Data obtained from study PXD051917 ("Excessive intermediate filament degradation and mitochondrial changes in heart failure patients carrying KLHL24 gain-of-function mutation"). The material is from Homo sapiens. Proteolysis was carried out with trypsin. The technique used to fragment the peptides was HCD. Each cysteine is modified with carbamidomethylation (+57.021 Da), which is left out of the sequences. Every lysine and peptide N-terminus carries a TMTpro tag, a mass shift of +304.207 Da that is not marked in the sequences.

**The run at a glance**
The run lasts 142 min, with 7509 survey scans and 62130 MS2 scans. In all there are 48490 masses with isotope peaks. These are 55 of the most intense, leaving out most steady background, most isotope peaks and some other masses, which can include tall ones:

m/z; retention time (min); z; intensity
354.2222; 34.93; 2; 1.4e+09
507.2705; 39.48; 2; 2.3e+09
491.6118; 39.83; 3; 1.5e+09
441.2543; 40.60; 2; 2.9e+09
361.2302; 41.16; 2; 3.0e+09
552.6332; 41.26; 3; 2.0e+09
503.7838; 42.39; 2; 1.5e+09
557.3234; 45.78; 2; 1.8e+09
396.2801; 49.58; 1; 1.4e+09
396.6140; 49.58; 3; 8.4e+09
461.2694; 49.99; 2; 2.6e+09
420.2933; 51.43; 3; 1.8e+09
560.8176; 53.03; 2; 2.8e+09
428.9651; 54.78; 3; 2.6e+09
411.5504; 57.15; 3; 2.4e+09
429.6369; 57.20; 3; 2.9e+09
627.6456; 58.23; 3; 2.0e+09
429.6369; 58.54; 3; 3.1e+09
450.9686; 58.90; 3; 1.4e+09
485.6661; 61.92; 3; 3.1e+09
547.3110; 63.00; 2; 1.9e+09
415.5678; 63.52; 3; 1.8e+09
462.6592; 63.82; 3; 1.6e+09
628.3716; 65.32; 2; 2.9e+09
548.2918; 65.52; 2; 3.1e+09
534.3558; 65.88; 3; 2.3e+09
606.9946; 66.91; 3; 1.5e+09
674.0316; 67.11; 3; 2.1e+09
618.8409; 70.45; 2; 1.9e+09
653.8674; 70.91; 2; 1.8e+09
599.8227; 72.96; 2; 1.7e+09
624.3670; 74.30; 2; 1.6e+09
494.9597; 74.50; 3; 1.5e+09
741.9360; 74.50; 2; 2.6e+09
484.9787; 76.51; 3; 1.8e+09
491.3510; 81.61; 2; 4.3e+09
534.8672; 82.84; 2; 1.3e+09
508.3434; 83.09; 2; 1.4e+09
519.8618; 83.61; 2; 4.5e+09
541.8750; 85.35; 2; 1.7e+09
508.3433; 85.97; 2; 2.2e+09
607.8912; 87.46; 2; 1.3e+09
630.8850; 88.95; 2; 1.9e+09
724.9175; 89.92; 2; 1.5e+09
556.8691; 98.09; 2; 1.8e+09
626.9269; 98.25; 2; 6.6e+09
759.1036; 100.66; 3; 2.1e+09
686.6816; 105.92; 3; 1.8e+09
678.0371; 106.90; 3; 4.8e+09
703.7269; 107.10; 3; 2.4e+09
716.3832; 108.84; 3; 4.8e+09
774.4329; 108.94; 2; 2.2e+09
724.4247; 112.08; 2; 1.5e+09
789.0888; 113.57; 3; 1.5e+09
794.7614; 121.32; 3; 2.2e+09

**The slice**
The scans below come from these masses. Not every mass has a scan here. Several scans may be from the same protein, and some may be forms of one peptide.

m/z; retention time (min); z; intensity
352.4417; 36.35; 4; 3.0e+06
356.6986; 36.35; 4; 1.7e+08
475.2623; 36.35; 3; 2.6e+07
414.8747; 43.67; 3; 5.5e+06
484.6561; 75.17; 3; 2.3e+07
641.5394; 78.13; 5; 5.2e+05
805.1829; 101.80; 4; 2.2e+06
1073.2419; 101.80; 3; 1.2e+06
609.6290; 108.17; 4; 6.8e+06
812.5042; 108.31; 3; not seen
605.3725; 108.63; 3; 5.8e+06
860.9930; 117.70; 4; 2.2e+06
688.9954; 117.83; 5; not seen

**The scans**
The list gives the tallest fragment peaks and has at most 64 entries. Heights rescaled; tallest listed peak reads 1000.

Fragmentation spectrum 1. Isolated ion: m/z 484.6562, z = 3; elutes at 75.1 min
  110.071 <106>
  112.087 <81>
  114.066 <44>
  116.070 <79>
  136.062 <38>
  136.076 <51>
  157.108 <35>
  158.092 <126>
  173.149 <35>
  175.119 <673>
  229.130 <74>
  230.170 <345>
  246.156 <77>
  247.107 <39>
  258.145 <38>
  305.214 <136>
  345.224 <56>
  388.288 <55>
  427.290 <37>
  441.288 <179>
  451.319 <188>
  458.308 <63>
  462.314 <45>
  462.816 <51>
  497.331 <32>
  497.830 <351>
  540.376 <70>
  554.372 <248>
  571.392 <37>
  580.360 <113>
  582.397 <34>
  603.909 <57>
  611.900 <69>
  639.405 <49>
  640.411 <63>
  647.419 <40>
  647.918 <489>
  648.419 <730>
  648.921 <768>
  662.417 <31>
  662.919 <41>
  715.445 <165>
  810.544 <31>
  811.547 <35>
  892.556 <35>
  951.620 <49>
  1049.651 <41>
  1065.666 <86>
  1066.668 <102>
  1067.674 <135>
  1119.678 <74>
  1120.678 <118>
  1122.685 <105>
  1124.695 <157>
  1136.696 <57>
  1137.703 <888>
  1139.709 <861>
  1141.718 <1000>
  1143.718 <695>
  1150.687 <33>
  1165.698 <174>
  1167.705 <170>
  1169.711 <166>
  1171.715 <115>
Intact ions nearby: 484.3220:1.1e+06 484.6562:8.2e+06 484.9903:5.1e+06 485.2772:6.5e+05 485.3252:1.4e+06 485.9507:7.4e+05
ID: KGSLLVAR (confident)
Protein: V-type proton ATPase subunit S1 (ATP6AP1, Q15904)
Annotation: {"112.09": "imm R-NH3", "157.11": "y1-H2O", "158.09": "y1-NH3", "175.12": "y1", "229.13": "y2-NH3", "246.16": "y2", "305.21": "cleaved tag", "345.22": "y3", "441.29": "b3++", "458.31": "y4", "497.83": "b4++", "554.37": "b5++", "571.39": "y5", "603.91": "b6++", "640.41": "y6-H2O", "715.45": "y7"}

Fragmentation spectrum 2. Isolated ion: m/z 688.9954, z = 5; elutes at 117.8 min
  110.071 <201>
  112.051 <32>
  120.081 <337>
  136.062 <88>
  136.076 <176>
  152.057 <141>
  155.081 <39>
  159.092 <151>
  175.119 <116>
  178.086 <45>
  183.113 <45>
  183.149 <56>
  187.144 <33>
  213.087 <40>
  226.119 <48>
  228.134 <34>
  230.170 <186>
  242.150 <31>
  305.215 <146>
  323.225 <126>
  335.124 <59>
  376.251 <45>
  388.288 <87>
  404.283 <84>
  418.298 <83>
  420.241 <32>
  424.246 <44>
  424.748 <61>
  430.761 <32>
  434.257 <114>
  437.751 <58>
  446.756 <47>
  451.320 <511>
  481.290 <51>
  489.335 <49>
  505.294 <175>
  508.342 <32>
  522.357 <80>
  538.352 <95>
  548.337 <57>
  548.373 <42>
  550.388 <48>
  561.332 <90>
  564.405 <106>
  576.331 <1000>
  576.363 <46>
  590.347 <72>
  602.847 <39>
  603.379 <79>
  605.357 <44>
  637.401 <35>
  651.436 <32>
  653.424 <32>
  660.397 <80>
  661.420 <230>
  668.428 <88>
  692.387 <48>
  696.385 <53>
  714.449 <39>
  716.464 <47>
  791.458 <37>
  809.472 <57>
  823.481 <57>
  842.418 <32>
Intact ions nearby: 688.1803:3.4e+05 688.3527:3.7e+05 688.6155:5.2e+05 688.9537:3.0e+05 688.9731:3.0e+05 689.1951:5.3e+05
ID: QTASVTLQAIAAQNAAVQAVNAHSNILK (tentative)
Protein: MICOS complex subunit MIC60 (IMMT, Q16891), if the peptide is right
Annotation: {"110.07": "imm H", "305.22": "cleaved tag", "451.32": "y1", "564.41": "y2", "605.36": "b3", "692.39": "b4", "791.46": "b5"}

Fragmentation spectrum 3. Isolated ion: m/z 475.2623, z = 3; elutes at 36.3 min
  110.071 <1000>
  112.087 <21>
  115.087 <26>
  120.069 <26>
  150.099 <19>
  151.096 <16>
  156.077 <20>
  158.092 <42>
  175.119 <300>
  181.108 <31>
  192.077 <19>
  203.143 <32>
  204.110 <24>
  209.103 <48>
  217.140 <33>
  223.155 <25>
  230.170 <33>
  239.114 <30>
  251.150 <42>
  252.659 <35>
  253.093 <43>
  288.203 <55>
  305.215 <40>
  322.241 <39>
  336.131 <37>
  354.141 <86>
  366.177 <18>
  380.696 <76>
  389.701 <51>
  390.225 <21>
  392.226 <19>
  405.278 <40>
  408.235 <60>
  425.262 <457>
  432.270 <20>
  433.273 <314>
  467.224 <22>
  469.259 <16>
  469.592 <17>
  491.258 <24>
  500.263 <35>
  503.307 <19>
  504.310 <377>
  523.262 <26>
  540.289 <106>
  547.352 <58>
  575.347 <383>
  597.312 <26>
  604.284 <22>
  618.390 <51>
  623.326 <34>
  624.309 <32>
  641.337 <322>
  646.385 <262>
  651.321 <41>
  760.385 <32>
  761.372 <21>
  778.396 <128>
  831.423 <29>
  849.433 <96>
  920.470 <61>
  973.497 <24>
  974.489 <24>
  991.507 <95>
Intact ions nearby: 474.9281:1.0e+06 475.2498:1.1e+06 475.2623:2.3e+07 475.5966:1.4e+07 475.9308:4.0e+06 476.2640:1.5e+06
ID: QAAAHTDHLR (confident)
Protein: MICOS complex subunit MIC60 (IMMT, Q16891)
Annotation: {"110.07": "imm H", "112.09": "imm R-NH3", "158.09": "y1-NH3", "175.12": "y1", "181.11": "internal AH-CO", "209.10": "internal AH", "223.16": "internal HL-CO", "239.11": "internal HT", "251.15": "internal HL", "253.09": "internal DH", "288.20": "y2", "305.22": "cleaved tag", "336.13": "internal HTD-H2O", "354.14": "internal HTD", "366.18": "internal DHL", "380.70": "y6-H2O++", "389.70": "y6++", "392.23": "b5++", "405.28": "a1", "408.24": "y3-NH3", "425.26": "y3", "433.27": "b1", "467.22": "internal TDHL", "469.26": "prec-H2O+++", "469.59": "prec-NH3+++", "491.26": "b7-H2O++", "500.26": "b7++", "504.31": "b2", "523.26": "y4-NH3", "540.29": "y4", "547.35": "a3", "575.35": "b3", "618.39": "a4", "623.33": "y5-H2O", "624.31": "y5-NH3", "641.34": "y5", "646.39": "b4", "760.39": "y6-H2O", "761.37": "y6-NH3", "778.40": "y6", "831.42": "y7-H2O", "849.43": "y7", "920.47": "y8", "973.50": "y9-H2O", "974.49": "y9-NH3", "991.51": "y9"}

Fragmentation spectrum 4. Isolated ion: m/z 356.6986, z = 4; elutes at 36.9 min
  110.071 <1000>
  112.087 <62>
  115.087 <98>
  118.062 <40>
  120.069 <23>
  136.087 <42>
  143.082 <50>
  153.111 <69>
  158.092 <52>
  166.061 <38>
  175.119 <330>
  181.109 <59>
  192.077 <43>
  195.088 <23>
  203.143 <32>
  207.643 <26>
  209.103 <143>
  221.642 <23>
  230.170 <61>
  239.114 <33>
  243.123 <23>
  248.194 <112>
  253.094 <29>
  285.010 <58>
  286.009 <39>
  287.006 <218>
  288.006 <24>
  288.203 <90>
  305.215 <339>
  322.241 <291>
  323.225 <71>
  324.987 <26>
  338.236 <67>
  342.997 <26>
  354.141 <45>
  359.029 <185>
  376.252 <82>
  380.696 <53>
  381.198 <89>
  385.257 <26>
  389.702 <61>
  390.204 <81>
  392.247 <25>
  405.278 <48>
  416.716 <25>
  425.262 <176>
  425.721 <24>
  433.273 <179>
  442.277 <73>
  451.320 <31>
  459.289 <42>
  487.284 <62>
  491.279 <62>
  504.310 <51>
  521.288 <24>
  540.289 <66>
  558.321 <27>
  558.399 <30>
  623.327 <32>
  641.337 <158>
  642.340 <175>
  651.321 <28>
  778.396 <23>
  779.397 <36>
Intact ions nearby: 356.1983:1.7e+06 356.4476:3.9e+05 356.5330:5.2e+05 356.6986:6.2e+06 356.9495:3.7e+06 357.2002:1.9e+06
Same neutral mass as scan 3, at another charge. Recurring here: that scan's b2, y1, y2, y3, y4, y5, y6 and y6++.
ID: QAAAHTDHLR (confident)
Protein: MICOS complex subunit MIC60 (IMMT, Q16891)
Annotation: {"110.07": "imm H", "112.09": "imm R-NH3", "115.09": "internal AA-CO", "143.08": "internal AA", "158.09": "y1-NH3", "175.12": "y1", "181.11": "internal AH-CO", "209.10": "internal AH", "239.11": "internal HT", "253.09": "internal DH", "288.20": "y2", "305.22": "cleaved tag", "354.14": "internal HTD", "380.70": "y6-H2O++", "389.70": "y6++", "405.28": "a1", "425.26": "y3", "433.27": "b1", "487.28": "b2-NH3", "504.31": "b2", "540.29": "y4", "558.32": "b3-NH3", "623.33": "y5-H2O", "641.34": "y5", "778.40": "y6"}

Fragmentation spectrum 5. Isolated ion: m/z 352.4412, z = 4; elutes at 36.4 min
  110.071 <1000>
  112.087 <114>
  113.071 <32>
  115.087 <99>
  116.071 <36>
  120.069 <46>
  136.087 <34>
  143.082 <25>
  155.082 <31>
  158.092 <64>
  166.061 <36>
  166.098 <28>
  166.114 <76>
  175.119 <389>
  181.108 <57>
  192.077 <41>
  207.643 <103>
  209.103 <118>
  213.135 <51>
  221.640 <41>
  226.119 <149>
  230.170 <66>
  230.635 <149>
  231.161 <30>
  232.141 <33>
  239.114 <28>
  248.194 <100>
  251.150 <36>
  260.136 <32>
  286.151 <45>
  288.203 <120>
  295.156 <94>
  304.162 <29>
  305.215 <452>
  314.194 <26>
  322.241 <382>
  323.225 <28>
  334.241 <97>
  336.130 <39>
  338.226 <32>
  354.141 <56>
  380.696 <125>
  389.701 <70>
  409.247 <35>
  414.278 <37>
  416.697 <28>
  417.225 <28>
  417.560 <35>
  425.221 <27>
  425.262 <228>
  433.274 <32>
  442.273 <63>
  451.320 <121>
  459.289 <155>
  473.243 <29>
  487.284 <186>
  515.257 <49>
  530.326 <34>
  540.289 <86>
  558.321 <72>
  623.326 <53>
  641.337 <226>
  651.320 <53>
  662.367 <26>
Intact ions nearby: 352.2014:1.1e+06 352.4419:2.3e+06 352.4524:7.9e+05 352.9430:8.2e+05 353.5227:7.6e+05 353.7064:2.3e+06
Relative to scan 3, the neutral mass is about 17.03 Da lighter. The peaks in common include that scan's y1, y2, y3, y4, y5 and y6++. Moved by the same mass: scan 3's b2 to 487.28, b3 to 558.32.
ID: Q[Ammonia-loss]AAAHTDHLR (tentative)
Protein: MICOS complex subunit MIC60 (IMMT, Q16891), if the peptide is right
Annotation: {"110.07": "imm H", "112.09": "imm R-NH3", "115.09": "internal AA-CO", "143.08": "internal AA", "158.09": "y1-NH3", "175.12": "y1", "181.11": "internal AH-CO", "209.10": "internal AH", "213.14": "y3++", "239.11": "internal HT", "251.15": "internal HL", "260.14": "y6+++", "288.20": "y2", "305.22": "cleaved tag", "336.13": "internal HTD-H2O", "354.14": "internal HTD", "380.70": "y6-H2O++", "389.70": "y6++", "425.22": "y7++", "425.26": "y3", "459.29": "a2", "487.28": "b2", "530.33": "a3", "540.29": "y4", "558.32": "b3", "623.33": "y5-H2O", "641.34": "y5"}

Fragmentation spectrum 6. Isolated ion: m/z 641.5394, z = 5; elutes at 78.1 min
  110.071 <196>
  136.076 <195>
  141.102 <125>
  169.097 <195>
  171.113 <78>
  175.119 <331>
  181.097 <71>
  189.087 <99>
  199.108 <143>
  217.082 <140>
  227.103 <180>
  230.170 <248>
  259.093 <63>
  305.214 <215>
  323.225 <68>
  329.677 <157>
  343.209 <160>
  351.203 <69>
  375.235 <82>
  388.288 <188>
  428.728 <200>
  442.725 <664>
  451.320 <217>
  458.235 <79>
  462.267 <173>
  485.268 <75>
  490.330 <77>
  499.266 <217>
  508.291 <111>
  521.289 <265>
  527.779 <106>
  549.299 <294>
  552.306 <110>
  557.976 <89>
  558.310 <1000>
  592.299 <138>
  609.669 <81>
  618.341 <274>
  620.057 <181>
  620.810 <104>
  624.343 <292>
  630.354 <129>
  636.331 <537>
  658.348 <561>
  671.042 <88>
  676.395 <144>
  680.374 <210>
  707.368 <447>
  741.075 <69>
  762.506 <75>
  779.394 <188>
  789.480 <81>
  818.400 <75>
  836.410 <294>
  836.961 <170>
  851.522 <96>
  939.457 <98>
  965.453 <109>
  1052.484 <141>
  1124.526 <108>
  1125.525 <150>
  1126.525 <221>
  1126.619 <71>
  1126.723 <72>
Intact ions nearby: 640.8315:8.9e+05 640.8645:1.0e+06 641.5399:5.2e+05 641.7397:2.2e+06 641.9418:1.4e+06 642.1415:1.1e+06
ID: TDHPEIGEGKPTPALSEEASSSSIR (confident)
Protein: MICOS complex subunit MIC60 (IMMT, Q16891)
Annotation: {"110.07": "imm H", "141.10": "internal PA-CO", "169.10": "internal PA", "171.11": "internal IG", "175.12": "y1", "181.10": "internal PT-H2O", "189.09": "internal SE-CO", "199.11": "internal PT", "217.08": "internal SE", "227.10": "internal PE", "259.09": "internal EE", "305.21": "cleaved tag", "329.68": "b3++", "375.24": "y3", "442.73": "b5++", "462.27": "y4", "490.33": "internal GK", "499.27": "b6++", "521.29": "b2", "527.78": "b7++", "549.30": "y5", "558.31": "b10+++", "592.30": "b8++", "620.81": "b9++", "624.34": "b12+++", "630.35": "a3", "636.33": "y6", "658.35": "b3", "676.40": "internal GEGK", "680.37": "b14+++", "707.37": "y7", "818.40": "y8-H2O", "836.41": "y8", "836.96": "b10++", "965.45": "y9", "1052.48": "y10"}

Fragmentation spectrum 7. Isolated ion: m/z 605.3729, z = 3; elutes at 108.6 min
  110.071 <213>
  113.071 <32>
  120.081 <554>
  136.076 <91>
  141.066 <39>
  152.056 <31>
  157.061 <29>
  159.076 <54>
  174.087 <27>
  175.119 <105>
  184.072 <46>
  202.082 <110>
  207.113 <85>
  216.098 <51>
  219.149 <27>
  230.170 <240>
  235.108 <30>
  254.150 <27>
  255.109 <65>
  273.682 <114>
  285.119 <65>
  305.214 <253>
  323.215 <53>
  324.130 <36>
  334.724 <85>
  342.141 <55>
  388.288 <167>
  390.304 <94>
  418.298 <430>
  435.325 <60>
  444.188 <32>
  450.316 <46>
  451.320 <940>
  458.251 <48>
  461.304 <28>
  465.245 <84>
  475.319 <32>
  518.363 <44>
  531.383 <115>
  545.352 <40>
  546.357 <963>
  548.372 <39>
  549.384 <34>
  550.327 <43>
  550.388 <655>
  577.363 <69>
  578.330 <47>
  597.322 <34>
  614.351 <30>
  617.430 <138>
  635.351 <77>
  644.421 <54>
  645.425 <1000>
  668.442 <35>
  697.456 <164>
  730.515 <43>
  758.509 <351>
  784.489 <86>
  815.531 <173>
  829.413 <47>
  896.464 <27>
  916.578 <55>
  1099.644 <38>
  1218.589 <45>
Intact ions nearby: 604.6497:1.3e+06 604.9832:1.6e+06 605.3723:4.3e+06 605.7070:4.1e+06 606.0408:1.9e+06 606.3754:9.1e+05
ID: LQVLGTNSFVK (confident)
Protein: Protein EFR3 homolog A (EFR3A, Q14156)
Annotation: {"120.08": "imm F", "141.07": "internal GT-H2O", "159.08": "internal GT", "174.09": "internal NS-CO", "184.07": "internal NS-H2O", "202.08": "internal NS", "207.11": "internal SF-CO", "216.10": "internal TN", "235.11": "internal SF", "305.21": "cleaved tag", "390.30": "a1", "418.30": "b1", "451.32": "y1", "518.36": "a2", "546.36": "b2", "550.39": "y2", "617.43": "a3", "645.43": "b3", "697.46": "y3", "730.52": "a4", "758.51": "b4", "784.49": "y4", "815.53": "b5", "916.58": "b6", "1099.64": "b8-H2O"}

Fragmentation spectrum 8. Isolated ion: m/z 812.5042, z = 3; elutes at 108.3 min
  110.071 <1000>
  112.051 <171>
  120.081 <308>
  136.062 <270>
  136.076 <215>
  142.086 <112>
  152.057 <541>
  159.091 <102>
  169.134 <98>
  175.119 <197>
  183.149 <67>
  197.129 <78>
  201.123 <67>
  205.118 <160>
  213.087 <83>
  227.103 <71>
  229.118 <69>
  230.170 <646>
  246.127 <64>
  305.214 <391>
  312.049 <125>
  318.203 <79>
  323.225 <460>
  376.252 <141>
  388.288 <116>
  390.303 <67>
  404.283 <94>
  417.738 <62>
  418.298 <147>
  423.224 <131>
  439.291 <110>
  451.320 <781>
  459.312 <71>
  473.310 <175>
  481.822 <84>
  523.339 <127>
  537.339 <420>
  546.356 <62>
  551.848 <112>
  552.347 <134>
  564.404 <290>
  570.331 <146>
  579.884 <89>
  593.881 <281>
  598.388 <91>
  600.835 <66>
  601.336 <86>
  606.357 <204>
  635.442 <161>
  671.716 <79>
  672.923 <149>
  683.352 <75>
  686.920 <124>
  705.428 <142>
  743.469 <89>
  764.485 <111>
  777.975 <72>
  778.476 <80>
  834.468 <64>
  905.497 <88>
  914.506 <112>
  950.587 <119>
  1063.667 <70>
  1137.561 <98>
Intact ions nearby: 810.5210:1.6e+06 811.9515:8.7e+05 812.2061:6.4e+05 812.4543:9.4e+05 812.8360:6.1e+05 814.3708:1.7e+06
ID: KAHQLWLSVEALK (confident)
Protein: MICOS complex subunit MIC60 (IMMT, Q16891)
Annotation: {"110.07": "imm H", "159.09": "imm W", "305.21": "cleaved tag", "451.32": "y1", "473.31": "b3++", "537.34": "b4++", "564.40": "y2", "593.88": "b5++", "635.44": "y3", "686.92": "b6++", "743.47": "b7++", "764.49": "y4", "777.98": "b8-H2O++", "778.48": "b8-H2O++ iso1", "950.59": "y6", "1063.67": "y7"}

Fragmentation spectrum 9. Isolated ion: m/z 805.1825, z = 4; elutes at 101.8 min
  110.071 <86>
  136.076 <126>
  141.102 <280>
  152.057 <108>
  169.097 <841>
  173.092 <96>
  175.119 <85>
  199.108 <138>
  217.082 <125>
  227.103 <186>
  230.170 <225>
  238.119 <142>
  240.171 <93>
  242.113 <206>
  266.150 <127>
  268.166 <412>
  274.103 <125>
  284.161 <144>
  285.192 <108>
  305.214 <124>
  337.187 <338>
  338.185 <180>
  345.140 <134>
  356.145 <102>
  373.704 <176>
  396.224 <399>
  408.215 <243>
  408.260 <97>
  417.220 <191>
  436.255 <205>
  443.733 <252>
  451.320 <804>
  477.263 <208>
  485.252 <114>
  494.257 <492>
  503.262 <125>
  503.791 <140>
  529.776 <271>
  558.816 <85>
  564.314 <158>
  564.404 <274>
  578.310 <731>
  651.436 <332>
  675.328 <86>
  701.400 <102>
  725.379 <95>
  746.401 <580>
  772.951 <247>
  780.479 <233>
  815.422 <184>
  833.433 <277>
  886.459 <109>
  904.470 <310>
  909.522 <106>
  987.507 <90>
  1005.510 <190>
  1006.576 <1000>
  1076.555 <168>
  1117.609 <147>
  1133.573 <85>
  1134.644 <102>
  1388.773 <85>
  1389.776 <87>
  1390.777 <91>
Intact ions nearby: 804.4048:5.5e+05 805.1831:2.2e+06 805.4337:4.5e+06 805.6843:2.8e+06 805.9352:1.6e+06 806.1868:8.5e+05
ID: GDTPASATAGDTLSVPAPAVQPEESLK (confident)
Protein: a variant or close relative of MICOS complex subunit MIC60 (IMMT, Q16891)
Annotation: {"141.10": "internal PA-CO", "169.10": "internal PA", "173.09": "internal AT", "199.11": "internal TP", "217.08": "internal DT", "227.10": "internal PE", "266.15": "internal PAP", "268.17": "internal VPA", "274.10": "internal GDT", "284.16": "internal SVP", "305.21": "cleaved tag", "337.19": "internal PAPA", "345.14": "internal TAGD", "356.15": "internal PEE", "396.22": "internal PAVQ", "436.26": "internal PAPAV", "451.32": "y1", "477.26": "b2", "503.79": "y6++", "558.82": "y7-H2O++", "564.31": "internal PAPAVQ", "564.40": "y2", "578.31": "b3", "651.44": "y3", "701.40": "y10++", "746.40": "b5", "780.48": "y4", "815.42": "b6-H2O", "833.43": "b6", "886.46": "b7-H2O", "904.47": "b7", "909.52": "y5", "987.51": "b8-H2O", "1005.51": "b8", "1006.58": "y6", "1076.56": "b9", "1117.61": "y7-NH3", "1133.57": "b10"}

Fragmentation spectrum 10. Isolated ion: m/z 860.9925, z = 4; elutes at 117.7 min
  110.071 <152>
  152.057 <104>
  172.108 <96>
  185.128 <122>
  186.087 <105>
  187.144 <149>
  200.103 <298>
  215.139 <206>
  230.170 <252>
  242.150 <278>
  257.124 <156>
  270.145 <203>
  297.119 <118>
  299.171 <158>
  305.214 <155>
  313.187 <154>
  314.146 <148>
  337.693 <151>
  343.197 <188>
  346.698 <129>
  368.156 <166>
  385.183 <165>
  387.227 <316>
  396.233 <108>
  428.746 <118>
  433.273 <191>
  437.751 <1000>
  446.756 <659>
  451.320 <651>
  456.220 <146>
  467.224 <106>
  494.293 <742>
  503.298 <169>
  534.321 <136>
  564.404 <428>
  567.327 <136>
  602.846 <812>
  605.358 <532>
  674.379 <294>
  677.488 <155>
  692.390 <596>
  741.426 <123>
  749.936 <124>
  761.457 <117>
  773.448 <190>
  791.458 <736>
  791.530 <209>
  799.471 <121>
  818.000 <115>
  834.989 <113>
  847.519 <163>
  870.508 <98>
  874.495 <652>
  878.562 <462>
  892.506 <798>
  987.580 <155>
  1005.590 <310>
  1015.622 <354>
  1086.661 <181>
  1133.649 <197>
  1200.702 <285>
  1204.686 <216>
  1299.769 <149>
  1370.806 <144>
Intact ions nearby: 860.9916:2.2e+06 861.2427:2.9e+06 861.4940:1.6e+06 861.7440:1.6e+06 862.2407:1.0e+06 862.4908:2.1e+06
ID: QTASVTLQAIAAQNAAVQAVNAHSNILK (confident)
Protein: MICOS complex subunit MIC60 (IMMT, Q16891)
Annotation: {"110.07": "imm H", "172.11": "internal QA-CO", "185.13": "internal AI", "186.09": "internal NA", "187.14": "internal TL-CO", "200.10": "internal QA", "215.14": "internal TL", "242.15": "internal LQ", "257.12": "internal NAA", "299.17": "internal AVQ", "305.21": "cleaved tag", "313.19": "internal LQA", "314.15": "internal AQN", "343.20": "internal TLQ", "385.18": "internal AAQN", "433.27": "b1", "451.32": "y1", "534.32": "b2", "564.40": "y2", "605.36": "b3", "674.38": "b4-H2O", "677.49": "y3", "692.39": "b4", "741.43": "y11-NH3++", "749.94": "y11++", "773.45": "b5-H2O", "791.46": "b5", "791.53": "y4", "799.47": "y12++", "834.99": "y13++", "870.51": "y14++", "874.50": "b6-H2O", "878.56": "y5", "892.51": "b6", "987.58": "b7-H2O", "1005.59": "b7", "1015.62": "y6", "1086.66": "y7", "1133.65": "b8", "1200.70": "y8", "1204.69": "b9", "1299.77": "y9", "1370.81": "y10"}

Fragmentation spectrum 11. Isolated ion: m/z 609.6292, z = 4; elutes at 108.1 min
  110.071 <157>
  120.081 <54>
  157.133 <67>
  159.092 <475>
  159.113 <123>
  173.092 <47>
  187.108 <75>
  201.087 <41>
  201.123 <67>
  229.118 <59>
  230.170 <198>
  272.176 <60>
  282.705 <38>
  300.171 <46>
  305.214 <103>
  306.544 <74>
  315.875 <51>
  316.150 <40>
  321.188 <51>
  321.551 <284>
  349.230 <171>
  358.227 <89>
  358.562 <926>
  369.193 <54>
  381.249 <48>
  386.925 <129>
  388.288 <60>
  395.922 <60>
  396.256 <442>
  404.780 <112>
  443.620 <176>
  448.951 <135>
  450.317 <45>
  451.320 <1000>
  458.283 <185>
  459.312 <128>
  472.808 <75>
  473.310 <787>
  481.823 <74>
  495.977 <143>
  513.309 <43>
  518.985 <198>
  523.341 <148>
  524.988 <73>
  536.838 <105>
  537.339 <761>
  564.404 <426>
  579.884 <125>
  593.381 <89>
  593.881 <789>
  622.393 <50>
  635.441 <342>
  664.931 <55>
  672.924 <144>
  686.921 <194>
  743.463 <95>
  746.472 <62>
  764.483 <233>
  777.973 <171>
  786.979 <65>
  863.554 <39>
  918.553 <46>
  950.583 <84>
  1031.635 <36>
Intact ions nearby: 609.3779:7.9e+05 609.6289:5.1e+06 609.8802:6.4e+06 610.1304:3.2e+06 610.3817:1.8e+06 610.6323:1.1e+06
The same neutral mass as scan 8, in a different charge state and at about the same time. Recurring here: that scan's b5++, b6++, b7++, y1, y2, y3, y4 and y6.
ID: KAHQLWLSVEALK (confident)
Protein: MICOS complex subunit MIC60 (IMMT, Q16891)
Annotation: {"110.07": "imm H", "159.09": "imm W", "159.11": "internal SV-CO", "173.09": "internal EA-CO", "187.11": "internal SV", "201.09": "internal EA", "201.12": "internal LS", "229.12": "internal VE", "272.18": "internal LW-CO", "282.71": "y2++", "300.17": "internal LW", "305.21": "cleaved tag", "315.88": "b3+++", "316.15": "internal SVE", "358.56": "b4+++", "396.26": "b5+++", "404.78": "b2++", "451.32": "y1", "458.28": "b6+++", "473.31": "b3++", "495.98": "b7+++", "524.99": "b8+++", "537.34": "b4++", "564.40": "y2", "593.88": "b5++", "635.44": "y3", "686.92": "b6++", "743.46": "b7++", "746.47": "y4-H2O", "764.48": "y4", "777.97": "b8-H2O++", "786.98": "b8++", "863.55": "y5", "950.58": "y6"}

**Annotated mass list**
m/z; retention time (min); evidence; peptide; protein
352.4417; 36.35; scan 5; Q[Ammonia-loss]AAAHTDHLR (uncertain); IMMT, if the peptide is right
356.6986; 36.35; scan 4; QAAAHTDHLR; IMMT
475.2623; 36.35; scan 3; QAAAHTDHLR; IMMT
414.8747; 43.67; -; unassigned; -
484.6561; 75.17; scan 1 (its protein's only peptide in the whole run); KGSLLVAR; ATP6AP1 (rests on one peptide)
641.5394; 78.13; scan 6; TDHPEIGEGKPTPALSEEASSSSIR; IMMT
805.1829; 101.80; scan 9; GDTPASATAGDTLSVPAPAVQPEESLK; a variant or close relative of IMMT
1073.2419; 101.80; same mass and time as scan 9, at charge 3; GDTPASATAGDTLSVPAPAVQPEESLK; a variant or close relative of IMMT
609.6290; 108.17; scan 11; KAHQLWLSVEALK; IMMT
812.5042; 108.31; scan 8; KAHQLWLSVEALK; IMMT
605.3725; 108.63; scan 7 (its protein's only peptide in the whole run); LQVLGTNSFVK; EFR3A (rests on one peptide)
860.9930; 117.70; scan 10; QTASVTLQAIAAQNAAVQAVNAHSNILK; IMMT
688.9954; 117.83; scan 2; QTASVTLQAIAAQNAAVQAVNAHSNILK (uncertain); IMMT, if the peptide is right

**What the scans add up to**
- Scans 3, 4, 6, 8, 9, 10 and 11: 5 peptides of MICOS complex subunit MIC60 (IMMT, Q16891) or of its close relatives. Scans 2 and 5 may belong here too.